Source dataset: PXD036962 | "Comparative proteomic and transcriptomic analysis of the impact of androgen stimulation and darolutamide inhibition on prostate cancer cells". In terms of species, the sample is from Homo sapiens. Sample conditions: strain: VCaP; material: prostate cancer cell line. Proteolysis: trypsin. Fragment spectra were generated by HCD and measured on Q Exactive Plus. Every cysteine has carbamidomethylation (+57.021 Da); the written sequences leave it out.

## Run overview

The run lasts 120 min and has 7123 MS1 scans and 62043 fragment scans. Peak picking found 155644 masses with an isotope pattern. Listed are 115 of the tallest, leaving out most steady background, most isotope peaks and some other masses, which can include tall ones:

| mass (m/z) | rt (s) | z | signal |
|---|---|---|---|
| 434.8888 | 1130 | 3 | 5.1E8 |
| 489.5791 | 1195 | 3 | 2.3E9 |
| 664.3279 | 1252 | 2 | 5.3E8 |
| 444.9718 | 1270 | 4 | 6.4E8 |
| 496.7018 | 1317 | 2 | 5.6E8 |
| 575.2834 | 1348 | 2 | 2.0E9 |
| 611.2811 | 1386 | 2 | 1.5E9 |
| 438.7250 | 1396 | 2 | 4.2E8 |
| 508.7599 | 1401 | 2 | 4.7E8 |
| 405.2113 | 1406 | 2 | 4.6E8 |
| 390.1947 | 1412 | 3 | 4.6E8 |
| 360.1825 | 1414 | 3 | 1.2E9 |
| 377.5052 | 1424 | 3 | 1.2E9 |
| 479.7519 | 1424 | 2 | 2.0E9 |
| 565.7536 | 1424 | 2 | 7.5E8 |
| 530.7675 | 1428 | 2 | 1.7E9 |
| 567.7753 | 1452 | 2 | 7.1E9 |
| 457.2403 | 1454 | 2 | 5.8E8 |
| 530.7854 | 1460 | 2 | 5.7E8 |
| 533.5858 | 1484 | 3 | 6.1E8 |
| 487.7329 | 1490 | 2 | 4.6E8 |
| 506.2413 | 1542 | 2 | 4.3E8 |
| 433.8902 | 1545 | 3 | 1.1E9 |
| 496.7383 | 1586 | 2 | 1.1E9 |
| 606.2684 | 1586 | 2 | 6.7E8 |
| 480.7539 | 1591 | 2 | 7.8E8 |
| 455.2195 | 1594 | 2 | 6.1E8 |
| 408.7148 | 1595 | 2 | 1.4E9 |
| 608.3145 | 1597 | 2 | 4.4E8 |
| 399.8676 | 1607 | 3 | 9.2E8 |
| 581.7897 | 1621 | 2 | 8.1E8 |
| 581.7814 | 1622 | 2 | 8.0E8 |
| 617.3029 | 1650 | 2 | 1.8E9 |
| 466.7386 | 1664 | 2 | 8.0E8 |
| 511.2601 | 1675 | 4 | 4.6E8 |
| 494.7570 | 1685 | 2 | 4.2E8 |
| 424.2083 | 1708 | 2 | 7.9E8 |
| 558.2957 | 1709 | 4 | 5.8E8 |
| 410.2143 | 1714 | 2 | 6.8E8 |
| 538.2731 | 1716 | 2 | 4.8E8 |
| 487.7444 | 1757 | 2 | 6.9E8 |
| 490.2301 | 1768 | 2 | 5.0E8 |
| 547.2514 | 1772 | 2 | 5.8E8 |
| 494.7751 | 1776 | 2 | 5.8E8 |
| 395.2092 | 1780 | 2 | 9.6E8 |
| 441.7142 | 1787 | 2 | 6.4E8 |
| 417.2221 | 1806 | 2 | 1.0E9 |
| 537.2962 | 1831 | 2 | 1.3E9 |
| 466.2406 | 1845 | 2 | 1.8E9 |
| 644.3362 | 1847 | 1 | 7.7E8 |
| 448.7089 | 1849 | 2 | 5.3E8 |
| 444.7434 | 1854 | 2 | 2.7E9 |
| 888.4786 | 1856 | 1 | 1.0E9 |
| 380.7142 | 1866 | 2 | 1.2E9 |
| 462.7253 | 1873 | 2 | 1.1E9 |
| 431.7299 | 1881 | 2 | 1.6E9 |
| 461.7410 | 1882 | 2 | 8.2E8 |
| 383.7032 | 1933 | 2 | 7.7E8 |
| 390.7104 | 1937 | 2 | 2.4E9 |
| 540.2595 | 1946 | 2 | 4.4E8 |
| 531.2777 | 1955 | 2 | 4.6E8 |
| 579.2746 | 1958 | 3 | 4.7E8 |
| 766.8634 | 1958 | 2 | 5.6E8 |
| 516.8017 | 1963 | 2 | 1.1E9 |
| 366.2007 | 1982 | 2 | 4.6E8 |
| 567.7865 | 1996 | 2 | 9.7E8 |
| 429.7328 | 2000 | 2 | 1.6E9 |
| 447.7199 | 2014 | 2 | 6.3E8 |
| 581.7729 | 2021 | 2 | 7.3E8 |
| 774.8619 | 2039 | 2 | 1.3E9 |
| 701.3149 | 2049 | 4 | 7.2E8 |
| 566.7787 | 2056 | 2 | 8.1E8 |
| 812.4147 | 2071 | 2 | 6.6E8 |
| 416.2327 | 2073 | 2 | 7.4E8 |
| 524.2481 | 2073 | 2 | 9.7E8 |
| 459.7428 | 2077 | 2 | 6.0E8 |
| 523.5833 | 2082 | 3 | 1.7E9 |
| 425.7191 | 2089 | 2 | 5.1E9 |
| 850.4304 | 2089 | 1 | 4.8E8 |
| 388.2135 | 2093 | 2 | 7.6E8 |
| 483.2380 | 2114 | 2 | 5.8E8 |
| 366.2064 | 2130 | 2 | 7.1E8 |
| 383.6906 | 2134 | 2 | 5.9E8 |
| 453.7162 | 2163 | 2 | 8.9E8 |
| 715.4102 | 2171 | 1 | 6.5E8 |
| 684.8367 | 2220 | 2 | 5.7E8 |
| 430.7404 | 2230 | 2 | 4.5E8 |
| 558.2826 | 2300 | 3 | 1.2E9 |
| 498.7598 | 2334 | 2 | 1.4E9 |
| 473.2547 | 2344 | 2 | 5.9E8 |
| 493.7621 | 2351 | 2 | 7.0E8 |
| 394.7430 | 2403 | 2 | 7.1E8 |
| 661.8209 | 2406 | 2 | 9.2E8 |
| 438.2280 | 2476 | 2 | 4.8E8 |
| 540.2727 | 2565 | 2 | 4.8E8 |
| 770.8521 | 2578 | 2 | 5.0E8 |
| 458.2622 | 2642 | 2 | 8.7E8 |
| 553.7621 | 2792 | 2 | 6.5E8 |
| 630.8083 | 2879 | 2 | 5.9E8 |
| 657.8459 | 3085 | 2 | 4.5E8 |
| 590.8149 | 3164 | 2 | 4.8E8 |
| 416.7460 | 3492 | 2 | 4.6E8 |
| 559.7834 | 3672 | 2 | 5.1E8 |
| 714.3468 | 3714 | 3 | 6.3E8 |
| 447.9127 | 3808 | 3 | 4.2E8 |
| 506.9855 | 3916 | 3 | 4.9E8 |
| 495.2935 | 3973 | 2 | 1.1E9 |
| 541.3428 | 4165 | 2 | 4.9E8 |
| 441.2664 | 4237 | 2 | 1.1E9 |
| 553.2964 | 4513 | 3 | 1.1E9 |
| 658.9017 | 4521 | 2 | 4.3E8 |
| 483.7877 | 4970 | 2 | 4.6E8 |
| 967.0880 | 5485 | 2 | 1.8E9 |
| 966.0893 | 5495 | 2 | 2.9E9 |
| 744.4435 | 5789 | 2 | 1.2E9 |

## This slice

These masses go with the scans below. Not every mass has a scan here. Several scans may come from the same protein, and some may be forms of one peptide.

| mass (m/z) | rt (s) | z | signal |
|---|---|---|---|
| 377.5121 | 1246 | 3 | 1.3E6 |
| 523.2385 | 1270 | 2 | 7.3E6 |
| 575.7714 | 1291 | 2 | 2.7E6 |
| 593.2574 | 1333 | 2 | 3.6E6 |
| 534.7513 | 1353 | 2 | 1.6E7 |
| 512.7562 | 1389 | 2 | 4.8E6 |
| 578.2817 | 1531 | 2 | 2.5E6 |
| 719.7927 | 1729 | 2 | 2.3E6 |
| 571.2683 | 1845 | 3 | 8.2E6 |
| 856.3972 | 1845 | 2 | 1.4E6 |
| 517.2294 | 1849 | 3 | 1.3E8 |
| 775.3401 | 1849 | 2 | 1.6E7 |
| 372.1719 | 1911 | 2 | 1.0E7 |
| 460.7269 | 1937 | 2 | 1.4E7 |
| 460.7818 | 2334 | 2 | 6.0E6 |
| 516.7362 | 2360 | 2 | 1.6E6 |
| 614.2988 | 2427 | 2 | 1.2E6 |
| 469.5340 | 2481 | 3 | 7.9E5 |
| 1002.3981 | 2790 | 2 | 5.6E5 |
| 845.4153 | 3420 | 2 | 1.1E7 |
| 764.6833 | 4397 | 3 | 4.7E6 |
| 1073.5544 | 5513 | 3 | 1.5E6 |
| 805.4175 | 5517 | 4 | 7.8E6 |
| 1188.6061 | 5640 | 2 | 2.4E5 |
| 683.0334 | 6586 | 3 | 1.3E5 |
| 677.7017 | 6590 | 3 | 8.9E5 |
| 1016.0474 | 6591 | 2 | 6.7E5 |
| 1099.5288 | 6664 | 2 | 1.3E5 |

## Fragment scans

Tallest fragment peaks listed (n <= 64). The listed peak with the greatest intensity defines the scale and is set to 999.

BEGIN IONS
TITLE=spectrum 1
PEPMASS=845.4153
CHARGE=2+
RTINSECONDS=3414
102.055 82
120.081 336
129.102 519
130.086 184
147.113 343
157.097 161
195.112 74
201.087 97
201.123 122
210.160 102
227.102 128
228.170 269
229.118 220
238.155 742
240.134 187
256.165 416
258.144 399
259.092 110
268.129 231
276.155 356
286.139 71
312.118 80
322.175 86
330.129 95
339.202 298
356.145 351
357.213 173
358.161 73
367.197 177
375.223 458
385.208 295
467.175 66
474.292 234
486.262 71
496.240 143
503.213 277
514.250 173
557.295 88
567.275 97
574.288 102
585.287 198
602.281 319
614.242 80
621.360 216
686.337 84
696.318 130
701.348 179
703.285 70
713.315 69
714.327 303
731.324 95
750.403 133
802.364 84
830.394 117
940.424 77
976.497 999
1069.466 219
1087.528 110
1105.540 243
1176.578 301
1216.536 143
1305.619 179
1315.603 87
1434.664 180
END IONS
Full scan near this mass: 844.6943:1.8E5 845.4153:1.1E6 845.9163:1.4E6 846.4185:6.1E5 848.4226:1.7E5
Top hit: [+27.9949]-KVEEAEPEEFVVEK
How sure: 0.90
Not ruled out: nothing close
Protein: Chromobox protein homolog 3 (CBX3, Q13185)
Assigned peaks: 147.113 [y1+], 276.155 [y2+], 375.223 [y3+], 474.292 [y4+], 621.360 [y5+], 750.403 [y6+], 976.497 [y8+], 1105.540 [y9+], 1176.578 [y10+], 1305.619 [y11+], 1434.664 [y12+], 157.097 [b1+], 256.165 [b2+], 385.208 [b3+], 514.250 [b4+], 585.287 [b5+], 714.327 [b6+], 940.424 [b8+], 1069.466 [b9+], 1216.536 [b10+], 1315.603 [b11+], 130.086 [y1-NH3+], 258.144 [y2-H2O+], 1087.528 [y9-H2O+], 238.155 [b2-H2O+], 367.197 [b3-H2O+], 496.240 [b4-H2O+], 567.275 [b5-H2O+], 696.318 [b6-H2O+], 129.102 [a1+], 228.170 [a2+], 357.213 [a3+], 557.295 [a5+], 686.337 [a6+], 201.087 [EA internal], 201.123 [VE-CO internal], 227.102 [EP internal], 229.118 [VE internal], 259.092 [EE internal], 312.118 [EEA-H2O internal], 330.129 [EEA internal], 356.145 [EPE internal], 358.161 [VEE internal], 503.213 [PEEF internal], 602.281 [PEEFV internal], 701.348 [PEEFVV internal], 102.055 [imm E], 120.081 [imm F]

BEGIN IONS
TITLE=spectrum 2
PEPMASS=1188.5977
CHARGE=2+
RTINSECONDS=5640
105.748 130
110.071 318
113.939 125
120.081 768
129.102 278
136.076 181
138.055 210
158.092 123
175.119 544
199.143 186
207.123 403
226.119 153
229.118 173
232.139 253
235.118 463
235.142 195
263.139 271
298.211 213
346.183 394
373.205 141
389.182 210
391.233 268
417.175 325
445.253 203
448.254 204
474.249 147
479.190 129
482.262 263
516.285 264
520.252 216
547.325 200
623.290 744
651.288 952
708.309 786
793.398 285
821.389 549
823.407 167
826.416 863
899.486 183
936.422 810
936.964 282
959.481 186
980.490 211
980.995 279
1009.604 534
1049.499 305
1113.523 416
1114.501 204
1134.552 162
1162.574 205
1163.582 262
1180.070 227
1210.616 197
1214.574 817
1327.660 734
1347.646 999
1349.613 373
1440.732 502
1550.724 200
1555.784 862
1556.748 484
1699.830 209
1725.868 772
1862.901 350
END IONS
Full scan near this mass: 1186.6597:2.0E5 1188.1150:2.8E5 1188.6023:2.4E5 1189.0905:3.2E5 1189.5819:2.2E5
Top hit: [-17.0265]-QGTFPHGIDILTTADYFAVGNR
How sure: 0.90
Not ruled out: nothing close
Protein: Tubulin-specific chaperone D (TBCD, Q9BTW9)
Assigned peaks: 175.119 [y1+], 346.183 [y3+], 445.253 [y4+], 516.285 [y5+], 826.416 [y7+], 1113.523 [y10+], 1214.574 [y11+], 1327.660 [y12+], 1440.732 [y13+], 1555.784 [y14+], 1725.868 [y16+], 980.490 [y18++], 417.175 [b4+], 651.288 [b6+], 708.309 [b7+], 821.389 [b8+], 936.422 [b9+], 1049.499 [b10+], 1162.574 [b11+], 1550.724 [b15+], 158.092 [y1-NH3+], 1347.646 [b13-NH3+], 389.182 [a4+], 623.290 [a6+], 793.398 [a8+], 1180.070 [p-NH3++], 207.123 [PH-CO internal], 229.118 [ID internal], 235.118 [PH internal], 520.252 [PHGID internal], 110.071 [imm H], 120.081 [imm F], 136.076 [imm Y], 980.995 [y18++ M+1], 1163.582 [b11+ M+1]

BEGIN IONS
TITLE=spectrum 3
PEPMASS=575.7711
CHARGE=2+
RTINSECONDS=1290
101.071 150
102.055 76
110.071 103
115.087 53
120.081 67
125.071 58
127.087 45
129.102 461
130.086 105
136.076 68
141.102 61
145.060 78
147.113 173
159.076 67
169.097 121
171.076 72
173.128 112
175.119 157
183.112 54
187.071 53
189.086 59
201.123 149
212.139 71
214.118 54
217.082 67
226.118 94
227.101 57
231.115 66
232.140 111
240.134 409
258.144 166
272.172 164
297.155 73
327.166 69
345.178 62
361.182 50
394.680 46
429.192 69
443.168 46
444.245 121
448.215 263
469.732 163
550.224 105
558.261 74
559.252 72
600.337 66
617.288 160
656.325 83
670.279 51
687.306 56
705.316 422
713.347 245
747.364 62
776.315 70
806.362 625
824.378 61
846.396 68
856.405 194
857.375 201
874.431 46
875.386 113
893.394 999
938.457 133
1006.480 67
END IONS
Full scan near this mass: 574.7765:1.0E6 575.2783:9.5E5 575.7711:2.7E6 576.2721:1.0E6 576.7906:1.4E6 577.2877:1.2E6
Top hit: GSLSTEQSERG
How sure: 0.99
Not ruled out: nothing close
Protein: Transcription factor 20 (TCF20, Q9UGU0)
Assigned peaks: 232.140 [y2+], 361.182 [y3+], 448.215 [y4+], 705.316 [y6+], 806.362 [y7+], 893.394 [y8+], 1006.480 [y9+], 145.060 [b2+], 258.144 [b3+], 345.178 [b4+], 558.261 [y5-H2O+], 559.252 [y5-NH3+], 687.306 [y6-H2O+], 394.680 [y7-H2O++], 875.386 [y8-H2O+], 240.134 [b3-H2O+], 327.166 [b4-H2O+], 171.076 [ST-H2O internal], 173.128 [SL-CO internal], 183.112 [SL-H2O internal], 189.086 [ST internal], 201.123 [SL internal], 217.082 [SE internal], 101.071 [imm Q], 102.055 [imm E]

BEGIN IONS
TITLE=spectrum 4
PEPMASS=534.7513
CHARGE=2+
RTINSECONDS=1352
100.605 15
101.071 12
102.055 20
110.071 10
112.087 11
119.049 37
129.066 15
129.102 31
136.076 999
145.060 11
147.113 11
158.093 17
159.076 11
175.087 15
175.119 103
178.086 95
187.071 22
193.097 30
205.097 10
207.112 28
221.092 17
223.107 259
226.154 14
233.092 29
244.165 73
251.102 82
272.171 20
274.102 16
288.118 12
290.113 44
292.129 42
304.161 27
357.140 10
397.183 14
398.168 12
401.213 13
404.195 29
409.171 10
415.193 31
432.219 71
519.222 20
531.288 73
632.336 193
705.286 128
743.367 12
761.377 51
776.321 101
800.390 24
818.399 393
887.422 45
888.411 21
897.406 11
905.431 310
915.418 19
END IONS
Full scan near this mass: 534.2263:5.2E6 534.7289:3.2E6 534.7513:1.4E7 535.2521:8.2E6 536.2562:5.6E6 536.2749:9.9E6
Top hit: YSGETVQER
How sure: 0.99
Not ruled out: nothing close
Protein: Complex I assembly factor TIMMDC1, mitochondrial (TIMMDC1, Q9NPL8)
Assigned peaks: 175.119 [y1+], 304.161 [y2+], 432.219 [y3+], 531.288 [y4+], 632.336 [y5+], 761.377 [y6+], 818.399 [y7+], 905.431 [y8+], 251.102 [b2+], 158.093 [y1-NH3+], 415.193 [y3-NH3+], 743.367 [y6-H2O+], 800.390 [y7-H2O+], 887.422 [y8-H2O+], 888.411 [y8-NH3+], 233.092 [b2-H2O+], 290.113 [b3-H2O+], 223.107 [a2+], 145.060 [SG internal], 159.076 [GE-CO internal], 187.071 [GE internal], 274.102 [SGE internal], 288.118 [GET internal], 101.071 [imm Q], 102.055 [imm E], 112.087 [imm R-NH3], 136.076 [imm Y]

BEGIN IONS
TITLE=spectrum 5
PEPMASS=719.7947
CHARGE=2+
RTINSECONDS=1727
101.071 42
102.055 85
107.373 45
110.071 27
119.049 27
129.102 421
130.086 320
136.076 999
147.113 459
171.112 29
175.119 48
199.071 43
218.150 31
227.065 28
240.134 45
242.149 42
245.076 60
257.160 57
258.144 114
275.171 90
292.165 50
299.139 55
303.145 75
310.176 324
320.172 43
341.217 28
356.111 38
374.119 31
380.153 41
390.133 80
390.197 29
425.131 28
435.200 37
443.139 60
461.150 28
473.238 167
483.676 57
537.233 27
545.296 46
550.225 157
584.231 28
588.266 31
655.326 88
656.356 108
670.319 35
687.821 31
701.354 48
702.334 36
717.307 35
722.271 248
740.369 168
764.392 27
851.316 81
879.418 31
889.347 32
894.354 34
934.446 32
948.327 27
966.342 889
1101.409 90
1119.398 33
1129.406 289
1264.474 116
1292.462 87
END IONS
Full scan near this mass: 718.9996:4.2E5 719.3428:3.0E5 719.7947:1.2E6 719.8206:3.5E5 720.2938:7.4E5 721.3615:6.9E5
Top hit: YRDDGDEDYYK
How sure: 0.99
Not ruled out: nothing close
Protein: DNA excision repair protein ERCC-6 (ERCC6, Q03468)
Assigned peaks: 147.113 [y1+], 310.176 [y2+], 473.238 [y3+], 588.266 [y4+], 717.307 [y5+], 320.172 [b2+], 435.200 [b3+], 550.225 [b4+], 722.271 [b6+], 851.316 [b7+], 966.342 [b8+], 483.676 [b8++], 1129.406 [b9+], 1292.462 [b10+], 129.102 [y1-H2O+], 130.086 [y1-NH3+], 292.165 [y2-H2O+], 1101.409 [y9-H2O+], 303.145 [b2-NH3+], 948.327 [b8-H2O+], 1264.474 [a10+], 227.065 [DE-H2O internal], 245.076 [DE internal], 102.055 [imm E], 136.076 [imm Y]

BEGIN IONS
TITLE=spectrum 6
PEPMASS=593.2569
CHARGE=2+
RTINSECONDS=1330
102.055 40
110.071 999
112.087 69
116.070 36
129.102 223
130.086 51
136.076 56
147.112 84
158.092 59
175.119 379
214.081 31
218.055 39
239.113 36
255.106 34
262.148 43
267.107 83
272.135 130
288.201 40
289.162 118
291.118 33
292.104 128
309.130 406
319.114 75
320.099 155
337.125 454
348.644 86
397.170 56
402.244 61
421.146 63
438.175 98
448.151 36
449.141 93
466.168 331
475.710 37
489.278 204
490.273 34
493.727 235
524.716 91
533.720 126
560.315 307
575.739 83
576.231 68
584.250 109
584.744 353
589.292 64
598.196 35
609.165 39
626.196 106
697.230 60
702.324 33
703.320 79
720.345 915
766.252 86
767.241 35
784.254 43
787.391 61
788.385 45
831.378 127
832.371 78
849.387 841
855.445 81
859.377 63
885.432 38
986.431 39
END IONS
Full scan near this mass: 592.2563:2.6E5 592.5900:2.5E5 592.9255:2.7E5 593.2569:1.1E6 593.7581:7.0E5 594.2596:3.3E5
Top hit: none found

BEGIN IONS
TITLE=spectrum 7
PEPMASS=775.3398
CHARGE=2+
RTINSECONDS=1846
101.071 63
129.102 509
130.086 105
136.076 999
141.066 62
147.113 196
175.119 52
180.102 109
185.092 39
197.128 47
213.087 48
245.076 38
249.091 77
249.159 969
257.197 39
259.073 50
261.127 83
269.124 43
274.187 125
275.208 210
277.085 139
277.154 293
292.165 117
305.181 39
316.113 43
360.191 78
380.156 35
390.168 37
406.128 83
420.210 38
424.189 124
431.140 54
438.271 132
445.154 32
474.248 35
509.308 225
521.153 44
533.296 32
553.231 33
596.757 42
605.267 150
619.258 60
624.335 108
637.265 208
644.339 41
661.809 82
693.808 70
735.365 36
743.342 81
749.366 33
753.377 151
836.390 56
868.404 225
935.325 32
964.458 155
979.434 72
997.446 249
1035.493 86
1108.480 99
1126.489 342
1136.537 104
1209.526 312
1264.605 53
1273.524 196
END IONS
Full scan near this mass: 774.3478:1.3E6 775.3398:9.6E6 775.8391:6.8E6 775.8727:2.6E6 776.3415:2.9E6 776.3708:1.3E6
Top hit: YLM[+15.9949]EEDEDAYKK
How sure: 0.99
Not ruled out: nothing close
Protein: Large ribosomal subunit protein uL18 (RPL5, P46777)
Assigned peaks: 147.113 [y1+], 275.208 [y2+], 438.271 [y3+], 509.308 [y4+], 624.335 [y5+], 753.377 [y6+], 868.404 [y7+], 997.446 [y8+], 1126.489 [y9+], 1273.524 [y10+], 637.265 [y10++], 693.808 [y11++], 277.154 [b2+], 424.189 [b3+], 553.231 [b4+], 129.102 [y1-H2O+], 130.086 [y1-NH3+], 257.197 [y2-H2O+], 735.365 [y6-H2O+], 979.434 [y8-H2O+], 1108.480 [y9-H2O+], 1209.526 [y10-CH4SO+], 605.267 [y10-CH4SO++], 661.809 [y11-CH4SO++], 360.191 [b3-CH4SO+], 249.159 [a2+], 743.342 [p-CH4SO++], 245.076 [ED internal], 249.091 [M[+15.9949]E-CO internal], 259.073 [M[+15.9949]E-H2O internal], 261.127 [LM[+15.9949] internal], 277.085 [M[+15.9949]E internal], 292.165 [YK internal], 316.113 [EDA internal], 390.168 [LM[+15.9949]E internal], 406.128 [M[+15.9949]EE internal], 431.140 [DEDA internal], 521.153 [M[+15.9949]EED internal], 136.076 [imm Y]

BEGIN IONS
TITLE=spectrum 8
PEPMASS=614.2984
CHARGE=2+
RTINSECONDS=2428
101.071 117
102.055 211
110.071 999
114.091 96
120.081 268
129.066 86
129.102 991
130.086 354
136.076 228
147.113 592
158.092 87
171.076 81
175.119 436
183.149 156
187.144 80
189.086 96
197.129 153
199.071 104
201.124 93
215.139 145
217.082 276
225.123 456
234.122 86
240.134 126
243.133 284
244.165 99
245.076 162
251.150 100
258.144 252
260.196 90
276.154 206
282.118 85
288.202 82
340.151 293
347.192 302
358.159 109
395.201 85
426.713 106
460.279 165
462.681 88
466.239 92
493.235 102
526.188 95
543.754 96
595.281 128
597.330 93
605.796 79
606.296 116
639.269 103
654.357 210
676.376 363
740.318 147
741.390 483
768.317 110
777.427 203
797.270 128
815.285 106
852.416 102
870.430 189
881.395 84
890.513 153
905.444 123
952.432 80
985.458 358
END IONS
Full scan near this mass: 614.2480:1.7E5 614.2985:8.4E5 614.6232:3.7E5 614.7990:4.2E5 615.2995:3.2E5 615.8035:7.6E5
Top hit: [+27.9949]-ITDESGHLAEK
How sure: 0.90
Not ruled out: nothing close
Protein: YLP motif-containing protein 1 (YLPM1, P49750)
Assigned peaks: 147.113 [y1+], 276.154 [y2+], 347.192 [y3+], 460.279 [y4+], 597.330 [y5+], 654.357 [y6+], 741.390 [y7+], 870.430 [y8+], 985.458 [y9+], 493.235 [y9++], 543.754 [y10++], 243.133 [b2+], 358.159 [b3+], 768.317 [b7+], 881.395 [b8+], 952.432 [b9+], 129.102 [y1-H2O+], 130.086 [y1-NH3+], 258.144 [y2-H2O+], 852.416 [y8-H2O+], 426.713 [y8-H2O++], 225.123 [b2-H2O+], 340.151 [b3-H2O+], 114.091 [a1+], 215.139 [a2+], 740.318 [a7+], 189.086 [TD-CO internal], 199.071 [TD-H2O internal], 217.082 [TD internal], 245.076 [DE internal], 251.150 [HL internal], 282.118 [SGH internal], 395.201 [SGHL internal], 102.055 [imm E], 110.071 [imm H]

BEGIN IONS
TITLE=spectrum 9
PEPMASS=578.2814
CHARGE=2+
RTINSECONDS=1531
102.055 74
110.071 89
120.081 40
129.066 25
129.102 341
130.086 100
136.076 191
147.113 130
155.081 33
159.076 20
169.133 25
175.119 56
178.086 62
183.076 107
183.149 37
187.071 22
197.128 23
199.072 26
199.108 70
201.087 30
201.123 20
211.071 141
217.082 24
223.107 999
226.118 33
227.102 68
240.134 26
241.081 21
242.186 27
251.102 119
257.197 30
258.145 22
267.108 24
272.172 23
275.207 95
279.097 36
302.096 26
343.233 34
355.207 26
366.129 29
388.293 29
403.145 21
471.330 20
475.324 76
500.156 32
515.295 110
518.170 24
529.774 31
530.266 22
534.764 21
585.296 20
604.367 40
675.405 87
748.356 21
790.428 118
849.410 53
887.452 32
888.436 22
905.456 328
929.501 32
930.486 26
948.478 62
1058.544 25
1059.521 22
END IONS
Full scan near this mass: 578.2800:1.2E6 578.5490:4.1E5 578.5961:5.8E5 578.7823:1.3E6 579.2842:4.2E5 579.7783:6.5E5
Top hit: no peptide assigned

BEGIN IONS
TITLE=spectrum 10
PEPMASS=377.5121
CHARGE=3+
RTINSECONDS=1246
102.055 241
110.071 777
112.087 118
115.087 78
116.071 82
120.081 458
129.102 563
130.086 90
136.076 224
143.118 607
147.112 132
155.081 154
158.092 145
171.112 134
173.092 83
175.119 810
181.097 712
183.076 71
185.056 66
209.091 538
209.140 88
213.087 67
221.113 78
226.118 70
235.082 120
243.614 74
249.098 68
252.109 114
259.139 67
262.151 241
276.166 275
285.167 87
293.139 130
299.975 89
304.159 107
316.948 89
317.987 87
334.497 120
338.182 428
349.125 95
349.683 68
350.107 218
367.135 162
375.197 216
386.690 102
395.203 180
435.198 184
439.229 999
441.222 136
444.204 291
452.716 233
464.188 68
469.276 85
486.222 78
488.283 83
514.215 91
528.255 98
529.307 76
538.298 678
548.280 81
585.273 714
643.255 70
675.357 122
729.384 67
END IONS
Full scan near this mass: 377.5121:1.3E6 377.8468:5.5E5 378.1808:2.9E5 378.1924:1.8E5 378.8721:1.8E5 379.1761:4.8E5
Top hit: EPDNHVYTR
How sure: 0.99
Not ruled out: nothing close
Protein: Glutathione hydrolase 1 proenzyme (GGT1, P19440) (or a close relative)
Assigned peaks: 175.119 [y1+], 276.166 [y2+], 439.229 [y3+], 538.298 [y4+], 675.357 [y5+], 338.182 [y5++], 395.203 [y6++], 452.716 [y7++], 334.497 [y8+++], 158.092 [y1-NH3+], 259.139 [y2-NH3+], 386.690 [y6-NH3++], 444.204 [y7-NH3++], 209.091 [b2-H2O+], 102.055 [a1+], 213.087 [PD internal], 252.109 [NH internal], 367.135 [DNH internal], 464.188 [PDNH internal], 110.071 [imm H], 112.087 [imm R-NH3], 136.076 [imm Y]

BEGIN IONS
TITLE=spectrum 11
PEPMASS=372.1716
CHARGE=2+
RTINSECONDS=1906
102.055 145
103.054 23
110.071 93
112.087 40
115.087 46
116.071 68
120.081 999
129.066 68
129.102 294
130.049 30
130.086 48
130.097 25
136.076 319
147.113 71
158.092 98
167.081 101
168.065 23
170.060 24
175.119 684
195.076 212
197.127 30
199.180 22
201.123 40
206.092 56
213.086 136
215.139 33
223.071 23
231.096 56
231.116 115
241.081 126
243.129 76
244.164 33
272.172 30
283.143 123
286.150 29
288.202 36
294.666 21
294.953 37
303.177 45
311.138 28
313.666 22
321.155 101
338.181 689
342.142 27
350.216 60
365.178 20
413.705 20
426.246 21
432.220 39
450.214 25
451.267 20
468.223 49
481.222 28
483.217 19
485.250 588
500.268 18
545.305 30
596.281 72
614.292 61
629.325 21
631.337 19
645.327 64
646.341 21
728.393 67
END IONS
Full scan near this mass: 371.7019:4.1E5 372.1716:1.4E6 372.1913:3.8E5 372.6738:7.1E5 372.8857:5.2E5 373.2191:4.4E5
Top hit: EEHGSGK
How sure: 0.90
Not ruled out: nothing close
Protein: Elongator complex protein 3 (ELP3, Q9H9T3)
Assigned peaks: 147.113 [y1+], 485.250 [y5+], 243.129 [y5++], 614.292 [y6+], 129.102 [y1-H2O+], 130.086 [y1-NH3+], 468.223 [y5-NH3+], 596.281 [y6-H2O+], 241.081 [b2-H2O+], 102.055 [a1+], 231.096 [a2+], 110.071 [imm H]

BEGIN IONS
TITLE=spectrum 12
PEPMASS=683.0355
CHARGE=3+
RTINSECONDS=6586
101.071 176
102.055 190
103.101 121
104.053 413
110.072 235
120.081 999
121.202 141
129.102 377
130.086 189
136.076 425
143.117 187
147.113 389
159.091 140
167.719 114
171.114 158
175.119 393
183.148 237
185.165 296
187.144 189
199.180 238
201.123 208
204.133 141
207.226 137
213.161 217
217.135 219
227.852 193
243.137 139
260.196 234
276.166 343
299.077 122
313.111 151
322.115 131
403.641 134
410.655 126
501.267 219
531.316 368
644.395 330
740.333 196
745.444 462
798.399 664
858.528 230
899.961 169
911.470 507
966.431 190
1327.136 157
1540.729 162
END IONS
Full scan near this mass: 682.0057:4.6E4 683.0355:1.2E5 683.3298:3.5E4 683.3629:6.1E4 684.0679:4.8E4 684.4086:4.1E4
Top hit: KGDLSPAELMM[+15.9949]LTIGDVIK
How sure: 0.60
Not ruled out: KGDLSPAELM[+15.9949]MLTIGDVIK 0.35
These differ only in where the modification sits.
Protein: Elongator complex protein 3 (ELP3, Q9H9T3)
Assigned peaks, assuming the first: 147.113 [y1+], 260.196 [y2+], 531.316 [y5+], 644.395 [y6+], 745.444 [y7+], 858.528 [y8+], 501.267 [b5+], 798.399 [b8+], 129.102 [y1-H2O+], 130.086 [y1-NH3+], 102.055 [imm E], 104.053 [imm M]

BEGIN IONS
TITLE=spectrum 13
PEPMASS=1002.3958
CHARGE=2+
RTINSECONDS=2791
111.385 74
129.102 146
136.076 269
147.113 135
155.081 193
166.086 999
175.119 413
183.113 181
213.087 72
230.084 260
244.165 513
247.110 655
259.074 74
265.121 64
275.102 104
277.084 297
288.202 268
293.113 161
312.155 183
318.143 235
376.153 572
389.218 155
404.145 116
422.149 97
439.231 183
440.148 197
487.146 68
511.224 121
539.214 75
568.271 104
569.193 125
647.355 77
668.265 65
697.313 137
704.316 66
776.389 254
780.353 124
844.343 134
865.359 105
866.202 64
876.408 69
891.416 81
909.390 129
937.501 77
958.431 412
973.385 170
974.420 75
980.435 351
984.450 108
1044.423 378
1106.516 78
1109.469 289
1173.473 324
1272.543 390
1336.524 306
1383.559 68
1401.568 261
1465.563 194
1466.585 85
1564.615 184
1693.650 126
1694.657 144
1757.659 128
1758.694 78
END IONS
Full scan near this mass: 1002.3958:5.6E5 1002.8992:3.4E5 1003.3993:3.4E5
Top hit: VM[+15.9949]EYEYEAEM[+15.9949]EETYR
How sure: 0.99
Not ruled out: nothing close
Protein: YLP motif-containing protein 1 (YLPM1, P49750)
Assigned peaks: 175.119 [y1+], 439.231 [y3+], 568.271 [y4+], 697.313 [y5+], 844.343 [y6+], 973.385 [y7+], 1044.423 [y8+], 1173.473 [y9+], 1336.524 [y10+], 1465.563 [y11+], 1757.659 [y13+], 247.110 [b2+], 376.153 [b3+], 539.214 [b4+], 668.265 [b5+], 780.353 [y6-CH4SO+], 909.390 [y7-CH4SO+], 980.435 [y8-CH4SO+], 1109.469 [y9-CH4SO+], 1401.568 [y11-CH4SO+], 183.113 [b2-CH4SO+], 312.155 [b3-CH4SO+], 511.224 [a4+], 440.148 [M[+15.9949]EY internal], 569.193 [M[+15.9949]EYE internal], 136.076 [imm Y]

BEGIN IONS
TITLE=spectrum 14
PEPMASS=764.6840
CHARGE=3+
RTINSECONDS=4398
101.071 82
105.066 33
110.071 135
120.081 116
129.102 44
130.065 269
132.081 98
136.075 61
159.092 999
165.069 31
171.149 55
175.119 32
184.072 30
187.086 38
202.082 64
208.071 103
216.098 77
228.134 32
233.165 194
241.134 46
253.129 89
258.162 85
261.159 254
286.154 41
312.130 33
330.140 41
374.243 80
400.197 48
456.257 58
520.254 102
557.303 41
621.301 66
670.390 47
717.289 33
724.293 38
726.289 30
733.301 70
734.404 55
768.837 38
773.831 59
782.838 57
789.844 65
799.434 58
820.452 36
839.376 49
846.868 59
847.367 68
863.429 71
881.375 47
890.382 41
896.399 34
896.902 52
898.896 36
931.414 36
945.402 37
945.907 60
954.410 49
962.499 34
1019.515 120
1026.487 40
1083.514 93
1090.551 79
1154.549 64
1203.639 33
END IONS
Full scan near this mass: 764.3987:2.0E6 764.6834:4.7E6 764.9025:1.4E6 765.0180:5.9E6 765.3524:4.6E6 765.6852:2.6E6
Top hit: no peptide assigned
A peptide near this m/z would explain some peaks: LFLAGYELTPTM[+15.9949]R, charge 2, m/z 764.40; its peaks: 175.119 [y1+], 261.159 [b2+], 374.243 [b3+], 520.254 [y4+], 621.301 [y5+], 863.429 [y7+], 1026.487 [y8+], 1083.514 [y9+], 1154.549 [y10+]

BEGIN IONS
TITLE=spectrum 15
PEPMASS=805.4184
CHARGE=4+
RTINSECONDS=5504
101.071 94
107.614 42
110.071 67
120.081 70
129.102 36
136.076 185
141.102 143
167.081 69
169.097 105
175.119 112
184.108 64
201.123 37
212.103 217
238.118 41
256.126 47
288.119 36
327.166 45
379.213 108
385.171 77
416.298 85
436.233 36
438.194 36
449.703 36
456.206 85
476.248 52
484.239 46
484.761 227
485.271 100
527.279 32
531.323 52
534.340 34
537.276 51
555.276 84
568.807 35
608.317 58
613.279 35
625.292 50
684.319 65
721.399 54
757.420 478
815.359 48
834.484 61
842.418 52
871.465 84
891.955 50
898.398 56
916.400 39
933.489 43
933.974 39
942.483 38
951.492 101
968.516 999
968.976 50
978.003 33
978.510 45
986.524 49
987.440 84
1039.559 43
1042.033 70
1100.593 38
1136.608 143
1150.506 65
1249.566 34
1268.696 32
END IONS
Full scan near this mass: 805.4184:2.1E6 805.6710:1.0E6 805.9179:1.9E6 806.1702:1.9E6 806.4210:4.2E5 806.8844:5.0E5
Top hit: APSAEVEMTAYVILAHVTAQPAPNPEDLKR
How sure: 0.98
Not ruled out: nothing close
Protein: Alpha-2-macroglobulin (A2M, Q7SIH1, Bos taurus), a common contaminant
Assigned peaks: 175.119 [y1+], 416.298 [y3+], 531.323 [y4+], 757.420 [y6+], 379.213 [y6++], 871.465 [y7+], 436.233 [y7++], 968.516 [y8+], 484.761 [y8++], 1039.559 [y9+], 1136.608 [y10+], 568.807 [y10++], 169.097 [b2+], 256.126 [b3+], 327.166 [b4+], 456.206 [b5+], 555.276 [b6+], 684.319 [b7+], 815.359 [b8+], 916.400 [b9+], 987.440 [b10+], 1150.506 [b11+], 1249.566 [b12+], 842.418 [b16++], 891.955 [b17++], 942.483 [b18++], 978.003 [b19++], 1042.033 [b20++], 951.492 [y8-NH3+], 476.248 [y8-NH3++], 238.118 [b3-H2O+], 438.194 [b5-H2O+], 898.398 [b9-H2O+], 933.489 [b18-H2O++], 141.102 [a2+], 527.279 [a6+], 184.108 [PN-CO internal], 201.123 [VT internal], 212.103 [PN internal], 288.119 [SAE internal], 385.171 [PSAE internal], 484.239 [PSAEV internal], 613.279 [PSAEVE internal], 101.071 [imm Q], 110.071 [imm H], 136.076 [imm Y], 978.510 [b19++ M+1]

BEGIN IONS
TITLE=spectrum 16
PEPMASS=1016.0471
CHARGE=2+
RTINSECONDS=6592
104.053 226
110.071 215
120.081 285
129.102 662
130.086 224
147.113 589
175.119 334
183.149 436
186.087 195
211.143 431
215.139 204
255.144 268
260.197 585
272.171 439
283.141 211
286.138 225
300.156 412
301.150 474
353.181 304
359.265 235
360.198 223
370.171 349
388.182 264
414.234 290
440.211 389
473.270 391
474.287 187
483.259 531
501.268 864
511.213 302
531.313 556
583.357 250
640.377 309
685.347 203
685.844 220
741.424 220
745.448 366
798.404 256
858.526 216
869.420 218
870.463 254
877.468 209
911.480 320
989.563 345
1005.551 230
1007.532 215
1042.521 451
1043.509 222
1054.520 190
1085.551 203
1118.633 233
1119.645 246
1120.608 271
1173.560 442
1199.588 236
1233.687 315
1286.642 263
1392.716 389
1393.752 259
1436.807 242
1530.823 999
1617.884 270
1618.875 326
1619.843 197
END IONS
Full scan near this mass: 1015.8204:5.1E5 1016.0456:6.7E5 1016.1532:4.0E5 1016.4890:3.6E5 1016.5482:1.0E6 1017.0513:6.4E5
Top hit: KGDLSPAELMMLTIGDVIK
How sure: 0.99
Not ruled out: nothing close
Protein: Elongator complex protein 3 (ELP3, Q9H9T3)
Assigned peaks: 147.113 [y1+], 260.197 [y2+], 359.265 [y3+], 474.287 [y4+], 531.313 [y5+], 745.448 [y7+], 858.526 [y8+], 989.563 [y9+], 1120.608 [y10+], 1233.687 [y11+], 1530.823 [y14+], 301.150 [b3+], 414.234 [b4+], 501.268 [b5+], 798.404 [b8+], 911.480 [b9+], 1042.521 [b10+], 1173.560 [b11+], 1286.642 [b12+], 129.102 [y1-H2O+], 130.086 [y1-NH3+], 283.141 [b3-H2O+], 483.259 [b5-H2O+], 685.347 [b13-H2O++], 685.844 [b13-NH3++], 473.270 [a5+], 1007.532 [p-NH3++], 215.139 [LT internal], 286.138 [GDL internal], 104.053 [imm M]
Probable co-eluting peptide: EDANVFASAM[+15.9949]MHALEVLNSQETGPTLPR, charge 3, m/z 1015.49; its peaks: 175.119 [y1+], 272.171 [y2+], 583.357 [y5+], 640.377 [y6+], 741.424 [y7+], 870.463 [y8+], 1085.551 [y10+]

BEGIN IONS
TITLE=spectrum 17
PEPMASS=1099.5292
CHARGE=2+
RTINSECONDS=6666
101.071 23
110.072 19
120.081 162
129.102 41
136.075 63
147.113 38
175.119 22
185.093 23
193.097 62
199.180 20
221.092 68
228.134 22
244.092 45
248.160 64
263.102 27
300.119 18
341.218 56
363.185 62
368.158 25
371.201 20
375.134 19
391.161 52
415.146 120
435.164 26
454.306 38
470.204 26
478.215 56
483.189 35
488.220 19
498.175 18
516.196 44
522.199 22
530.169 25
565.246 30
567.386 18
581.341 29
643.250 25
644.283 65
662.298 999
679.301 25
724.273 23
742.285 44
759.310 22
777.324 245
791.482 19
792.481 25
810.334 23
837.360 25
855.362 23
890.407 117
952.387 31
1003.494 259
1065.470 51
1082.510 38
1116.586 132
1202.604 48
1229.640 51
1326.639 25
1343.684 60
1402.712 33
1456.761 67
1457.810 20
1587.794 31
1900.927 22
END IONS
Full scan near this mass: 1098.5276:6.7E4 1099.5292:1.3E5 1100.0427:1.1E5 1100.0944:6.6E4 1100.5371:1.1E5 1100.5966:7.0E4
Top hit: GYFDQMLNLILLDPSDDTK
How sure: 0.90
Not ruled out: nothing close
Protein: Epiplakin (EPPK1, P58107)
Assigned peaks: 147.113 [y1+], 248.160 [y2+], 363.185 [y3+], 478.215 [y4+], 565.246 [y5+], 662.298 [y6+], 777.324 [y7+], 890.407 [y8+], 1003.494 [y9+], 1116.586 [y10+], 1229.640 [y11+], 1343.684 [y12+], 1456.761 [y13+], 221.092 [b2+], 368.158 [b3+], 483.189 [b4+], 742.285 [b6+], 855.362 [b7+], 1082.510 [b9+], 129.102 [y1-H2O+], 644.283 [y6-H2O+], 759.310 [y7-H2O+], 724.273 [b6-H2O+], 837.360 [b7-H2O+], 952.387 [b8-NH3+], 1065.470 [b9-NH3+], 193.097 [a2+], 185.093 [PS internal], 228.134 [LN internal], 244.092 [DQ internal], 263.102 [FD internal], 300.119 [DPS internal], 341.218 [LNL internal], 375.134 [DQM internal], 391.161 [FDQ internal], 415.146 [DPSD internal], 488.220 [DQML internal], 516.196 [PSDDT internal], 522.199 [FDQM internal], 101.071 [imm Q], 120.081 [imm F], 136.075 [imm Y]

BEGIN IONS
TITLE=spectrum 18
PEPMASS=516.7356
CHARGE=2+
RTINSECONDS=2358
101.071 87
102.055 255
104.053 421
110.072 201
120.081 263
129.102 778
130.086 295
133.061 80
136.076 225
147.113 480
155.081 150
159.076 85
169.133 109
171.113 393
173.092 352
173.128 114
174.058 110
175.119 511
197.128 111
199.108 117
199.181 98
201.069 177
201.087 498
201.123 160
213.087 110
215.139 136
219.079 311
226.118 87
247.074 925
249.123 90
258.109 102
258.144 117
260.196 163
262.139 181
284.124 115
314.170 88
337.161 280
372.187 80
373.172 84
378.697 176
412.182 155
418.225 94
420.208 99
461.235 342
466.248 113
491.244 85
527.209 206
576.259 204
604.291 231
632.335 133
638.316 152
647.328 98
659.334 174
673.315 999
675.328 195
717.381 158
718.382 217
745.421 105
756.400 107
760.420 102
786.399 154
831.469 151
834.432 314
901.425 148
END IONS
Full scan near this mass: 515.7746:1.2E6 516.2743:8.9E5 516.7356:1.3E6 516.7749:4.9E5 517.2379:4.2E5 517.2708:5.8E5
Top hit: MDLPDAQDK
How sure: 0.99
Not ruled out: nothing close
Protein: GTP-binding protein 10 (GTPBP10, A4D1E9)
Assigned peaks: 147.113 [y1+], 262.139 [y2+], 461.235 [y4+], 576.259 [y5+], 673.315 [y6+], 337.161 [y6++], 786.399 [y7+], 901.425 [y8+], 247.074 [b2+], 129.102 [y1-H2O+], 130.086 [y1-NH3+], 372.187 [y3-H2O+], 373.172 [y3-NH3+], 219.079 [a2+], 284.124 [PDA internal], 412.182 [PDAQ internal], 527.209 [PDAQD internal], 101.071 [imm Q], 104.053 [imm M]

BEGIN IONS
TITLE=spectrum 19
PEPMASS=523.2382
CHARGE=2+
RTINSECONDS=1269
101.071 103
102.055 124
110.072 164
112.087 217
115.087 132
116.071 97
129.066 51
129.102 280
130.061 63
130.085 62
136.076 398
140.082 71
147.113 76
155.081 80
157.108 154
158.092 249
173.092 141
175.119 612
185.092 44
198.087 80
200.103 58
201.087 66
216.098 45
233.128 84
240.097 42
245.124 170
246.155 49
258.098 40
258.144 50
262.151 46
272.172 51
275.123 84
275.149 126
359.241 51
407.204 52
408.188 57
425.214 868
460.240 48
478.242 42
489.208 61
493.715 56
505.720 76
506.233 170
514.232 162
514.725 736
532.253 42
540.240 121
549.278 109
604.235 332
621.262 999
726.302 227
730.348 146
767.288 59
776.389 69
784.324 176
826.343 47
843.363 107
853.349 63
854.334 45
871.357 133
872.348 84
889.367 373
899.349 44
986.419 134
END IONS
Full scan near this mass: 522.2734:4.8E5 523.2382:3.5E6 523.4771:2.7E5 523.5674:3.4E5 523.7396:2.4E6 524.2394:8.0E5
Top hit: RYGEDYSR
How sure: 0.99
Not ruled out: nothing close
Protein: Epsin-3 (EPN3, Q9H201)
Assigned peaks: 175.119 [y1+], 262.151 [y2+], 425.214 [y3+], 540.240 [y4+], 726.302 [y6+], 889.367 [y7+], 506.233 [b4+], 621.262 [b5+], 784.324 [b6+], 871.357 [b7+], 157.108 [y1-H2O+], 158.092 [y1-NH3+], 245.124 [y2-NH3+], 407.204 [y3-H2O+], 408.188 [y3-NH3+], 872.348 [y7-NH3+], 489.208 [b4-NH3+], 604.235 [b5-NH3+], 853.349 [b7-H2O+], 854.334 [b7-NH3+], 478.242 [a4+], 843.363 [a7+], 514.232 [p-H2O++], 514.725 [p-NH3++], 102.055 [imm E], 112.087 [imm R-NH3], 136.076 [imm Y]

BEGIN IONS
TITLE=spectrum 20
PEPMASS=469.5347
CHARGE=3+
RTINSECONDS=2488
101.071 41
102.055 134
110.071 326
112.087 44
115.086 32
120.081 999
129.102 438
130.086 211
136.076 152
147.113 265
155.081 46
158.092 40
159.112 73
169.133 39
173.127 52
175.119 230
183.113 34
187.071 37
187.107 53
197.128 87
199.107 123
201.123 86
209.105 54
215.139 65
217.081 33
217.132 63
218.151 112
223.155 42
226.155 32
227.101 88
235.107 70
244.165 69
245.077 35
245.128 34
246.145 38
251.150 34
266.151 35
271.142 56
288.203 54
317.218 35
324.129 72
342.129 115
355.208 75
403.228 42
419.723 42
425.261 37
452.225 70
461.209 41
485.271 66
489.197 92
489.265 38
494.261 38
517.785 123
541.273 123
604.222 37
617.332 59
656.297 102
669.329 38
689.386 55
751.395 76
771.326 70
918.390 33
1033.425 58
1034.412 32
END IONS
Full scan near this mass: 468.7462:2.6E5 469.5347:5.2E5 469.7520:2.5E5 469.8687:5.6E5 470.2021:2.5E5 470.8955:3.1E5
Top hit: FPEDFDDGEHAK
How sure: 0.99
Not ruled out: nothing close
Protein: eIF-2-alpha kinase GCN2 (EIF2AK4, Q9P2K8)
Assigned peaks: 147.113 [y1+], 218.151 [y2+], 355.208 [y3+], 541.273 [y5+], 271.142 [y5++], 656.297 [y6+], 771.326 [y7+], 918.390 [y8+], 1033.425 [y9+], 245.128 [b2+], 489.197 [b4+], 129.102 [y1-H2O+], 130.086 [y1-NH3+], 201.123 [y2-NH3+], 217.132 [a2+], 187.071 [GE internal], 199.107 [PE-CO internal], 209.105 [HA internal], 217.081 [ED-CO internal], 227.101 [PE internal], 245.077 [ED internal], 324.129 [GEH internal], 342.129 [PED internal], 604.222 [PEDFD internal], 102.055 [imm E], 110.071 [imm H], 120.081 [imm F]

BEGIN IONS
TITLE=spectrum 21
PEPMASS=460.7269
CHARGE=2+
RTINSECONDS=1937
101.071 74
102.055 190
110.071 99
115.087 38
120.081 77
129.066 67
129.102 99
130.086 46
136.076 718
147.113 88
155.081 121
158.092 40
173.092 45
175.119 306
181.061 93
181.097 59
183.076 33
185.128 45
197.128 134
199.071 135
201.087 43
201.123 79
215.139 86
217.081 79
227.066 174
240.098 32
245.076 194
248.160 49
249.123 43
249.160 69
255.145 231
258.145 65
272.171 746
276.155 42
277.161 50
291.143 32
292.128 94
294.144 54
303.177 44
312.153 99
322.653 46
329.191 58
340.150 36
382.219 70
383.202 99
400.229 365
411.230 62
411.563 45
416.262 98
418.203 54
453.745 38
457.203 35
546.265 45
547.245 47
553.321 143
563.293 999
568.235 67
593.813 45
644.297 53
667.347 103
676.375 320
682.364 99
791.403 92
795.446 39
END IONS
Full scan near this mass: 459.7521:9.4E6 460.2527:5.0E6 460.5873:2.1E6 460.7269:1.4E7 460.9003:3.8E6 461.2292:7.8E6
Top hit: EDIYQPR
How sure: 0.99
Not ruled out: nothing close
Protein: Alpha-2-macroglobulin (A2M, Q7SIH1, Bos taurus), a common contaminant
Assigned peaks: 175.119 [y1+], 272.171 [y2+], 400.229 [y3+], 563.293 [y4+], 676.375 [y5+], 791.403 [y6+], 245.076 [b2+], 158.092 [y1-NH3+], 255.145 [y2-NH3+], 382.219 [y3-H2O+], 383.202 [y3-NH3+], 546.265 [y4-NH3+], 227.066 [b2-H2O+], 340.150 [b3-H2O+], 102.055 [a1+], 217.081 [a2+], 292.128 [YQ internal], 101.071 [imm Q], 136.076 [imm Y]

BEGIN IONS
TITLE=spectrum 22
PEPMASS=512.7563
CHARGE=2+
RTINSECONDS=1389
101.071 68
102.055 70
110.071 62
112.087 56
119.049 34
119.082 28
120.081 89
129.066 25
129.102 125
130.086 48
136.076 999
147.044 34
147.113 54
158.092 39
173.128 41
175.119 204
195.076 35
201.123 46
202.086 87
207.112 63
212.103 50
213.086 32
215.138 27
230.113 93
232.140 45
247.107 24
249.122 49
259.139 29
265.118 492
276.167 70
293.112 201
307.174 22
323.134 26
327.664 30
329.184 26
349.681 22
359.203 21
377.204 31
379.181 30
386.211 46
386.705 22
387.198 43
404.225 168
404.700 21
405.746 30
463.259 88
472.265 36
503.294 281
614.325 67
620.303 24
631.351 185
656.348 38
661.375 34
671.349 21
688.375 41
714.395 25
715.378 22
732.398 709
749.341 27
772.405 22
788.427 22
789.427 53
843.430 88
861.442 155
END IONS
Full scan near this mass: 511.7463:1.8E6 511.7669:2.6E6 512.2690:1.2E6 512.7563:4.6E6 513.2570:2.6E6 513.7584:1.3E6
Top hit: YETQVQTR
How sure: 0.99
Not ruled out: nothing close
Protein: eIF-2-alpha kinase GCN2 (EIF2AK4, Q9P2K8)
Assigned peaks: 175.119 [y1+], 276.167 [y2+], 404.225 [y3+], 503.294 [y4+], 631.351 [y5+], 732.398 [y6+], 861.442 [y7+], 293.112 [b2+], 749.341 [b6+], 158.092 [y1-NH3+], 259.139 [y2-NH3+], 386.211 [y3-H2O+], 387.198 [y3-NH3+], 614.325 [y5-NH3+], 307.174 [y5-H2O++], 714.395 [y6-H2O+], 715.378 [y6-NH3+], 843.430 [y7-H2O+], 265.118 [a2+], 212.103 [TQ-H2O internal], 230.113 [TQ internal], 329.184 [TQV internal], 101.071 [imm Q], 102.055 [imm E], 112.087 [imm R-NH3], 136.076 [imm Y]

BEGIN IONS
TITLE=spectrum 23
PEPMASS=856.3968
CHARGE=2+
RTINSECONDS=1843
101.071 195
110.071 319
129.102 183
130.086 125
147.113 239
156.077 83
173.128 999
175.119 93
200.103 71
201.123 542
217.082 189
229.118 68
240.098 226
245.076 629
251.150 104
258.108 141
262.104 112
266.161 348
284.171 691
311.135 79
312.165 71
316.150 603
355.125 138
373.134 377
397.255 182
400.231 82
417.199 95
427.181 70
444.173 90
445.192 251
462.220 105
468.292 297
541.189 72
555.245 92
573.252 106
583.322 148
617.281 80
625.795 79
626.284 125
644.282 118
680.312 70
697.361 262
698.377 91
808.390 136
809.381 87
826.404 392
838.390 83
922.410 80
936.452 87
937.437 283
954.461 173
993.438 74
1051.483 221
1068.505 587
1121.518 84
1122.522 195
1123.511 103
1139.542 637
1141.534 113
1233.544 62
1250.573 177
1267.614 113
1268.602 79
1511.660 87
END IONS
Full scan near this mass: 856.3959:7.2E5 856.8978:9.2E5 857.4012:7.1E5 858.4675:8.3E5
Top hit: SLDEQANQENDALHK
How sure: 0.99
Not ruled out: nothing close
Protein: GTP-binding protein 10 (GTPBP10, A4D1E9)
Assigned peaks: 147.113 [y1+], 284.171 [y2+], 397.255 [y3+], 468.292 [y4+], 583.322 [y5+], 697.361 [y6+], 826.404 [y7+], 954.461 [y8+], 1068.505 [y9+], 1139.542 [y10+], 1511.660 [y13+], 201.123 [b2+], 316.150 [b3+], 445.192 [b4+], 573.252 [b5+], 644.282 [b6+], 129.102 [y1-H2O+], 130.086 [y1-NH3+], 266.161 [y2-H2O+], 808.390 [y7-H2O+], 809.381 [y7-NH3+], 936.452 [y8-H2O+], 937.437 [y8-NH3+], 1051.483 [y9-NH3+], 1122.522 [y10-NH3+], 1250.573 [y11-NH3+], 625.795 [y11-NH3++], 427.181 [b4-H2O+], 555.245 [b5-H2O+], 173.128 [a2+], 417.199 [a4+], 200.103 [QA internal], 217.082 [DE-CO internal], 229.118 [LD internal], 240.098 [EQ-H2O internal], 245.076 [DE internal], 251.150 [LH internal], 258.108 [EQ internal], 355.125 [DEQ-H2O internal], 373.134 [DEQ internal], 444.173 [DEQA internal], 101.071 [imm Q], 110.071 [imm H]

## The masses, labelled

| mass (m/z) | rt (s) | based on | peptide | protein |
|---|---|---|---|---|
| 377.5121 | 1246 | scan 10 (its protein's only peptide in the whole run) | EPDNHVYTR | GGT1 (or a close relative) (rests on one peptide) |
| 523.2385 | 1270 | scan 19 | RYGEDYSR | EPN3 |
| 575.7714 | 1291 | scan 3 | GSLSTEQSERG | TCF20 |
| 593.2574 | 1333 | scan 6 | no label | - |
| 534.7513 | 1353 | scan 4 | YSGETVQER | TIMMDC1 |
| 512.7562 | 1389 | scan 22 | YETQVQTR | EIF2AK4 |
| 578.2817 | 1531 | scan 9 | no label | - |
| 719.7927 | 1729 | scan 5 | YRDDGDEDYYK | ERCC6 |
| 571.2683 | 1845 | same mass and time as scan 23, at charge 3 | SLDEQANQENDALHK | GTPBP10 |
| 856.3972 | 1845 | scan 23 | SLDEQANQENDALHK | GTPBP10 |
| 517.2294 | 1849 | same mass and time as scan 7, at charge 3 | YLM[+15.9949]EEDEDAYKK | RPL5 |
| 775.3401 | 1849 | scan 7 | YLM[+15.9949]EEDEDAYKK | RPL5 |
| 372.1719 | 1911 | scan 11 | EEHGSGK | ELP3 |
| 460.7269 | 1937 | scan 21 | EDIYQPR | A2M of Bos taurus, a contaminant |
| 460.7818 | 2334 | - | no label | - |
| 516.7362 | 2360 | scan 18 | MDLPDAQDK | GTPBP10 |
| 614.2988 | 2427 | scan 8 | [+27.9949]-ITDESGHLAEK | YLPM1 |
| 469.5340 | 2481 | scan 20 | FPEDFDDGEHAK | EIF2AK4 |
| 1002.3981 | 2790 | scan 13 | VM[+15.9949]EYEYEAEM[+15.9949]EETYR | YLPM1 |
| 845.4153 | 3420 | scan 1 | [+27.9949]-KVEEAEPEEFVVEK | CBX3 |
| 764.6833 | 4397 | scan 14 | no label | - |
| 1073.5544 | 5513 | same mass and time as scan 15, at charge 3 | APSAEVEMTAYVILAHVTAQPAPNPEDLKR | A2M of Bos taurus, a contaminant |
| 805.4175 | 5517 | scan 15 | APSAEVEMTAYVILAHVTAQPAPNPEDLKR | A2M of Bos taurus, a contaminant |
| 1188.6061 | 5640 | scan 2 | [-17.0265]-QGTFPHGIDILTTADYFAVGNR | TBCD |
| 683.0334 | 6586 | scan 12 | KGDLSPAELMM[+15.9949]LTIGDVIK (site uncertain) | ELP3 |
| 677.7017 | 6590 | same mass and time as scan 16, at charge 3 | KGDLSPAELMMLTIGDVIK | ELP3 |
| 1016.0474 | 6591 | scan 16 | KGDLSPAELMMLTIGDVIK | ELP3 |
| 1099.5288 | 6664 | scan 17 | GYFDQMLNLILLDPSDDTK | EPPK1 |

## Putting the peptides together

- Scans 8 and 13: 2 peptides of YLP motif-containing protein 1 (YLPM1, P49750). These scans cover residues 1896-1910 and 2128-2138 of its 2146 residues.
- Scans 11, 12 and 16: 2 peptides of Elongator complex protein 3 (ELP3, Q9H9T3). These scans cover residues 6-24 and 511-517 of its 547 residues.
- Scans 15 and 21: 2 peptides of Alpha-2-macroglobulin (A2M, Q7SIH1, Bos taurus), a common contaminant. These scans cover residues 1231-1267 of its 1510 residues.
- Scans 18 and 23: 2 peptides of GTP-binding protein 10 (GTPBP10, A4D1E9). These scans cover residues 280-288 and 342-356 of its 387 residues.
- Scans 20 and 22: 2 peptides of eIF-2-alpha kinase GCN2 (EIF2AK4, Q9P2K8). These scans cover residues 962-973 and 1550-1557 of its 1649 residues.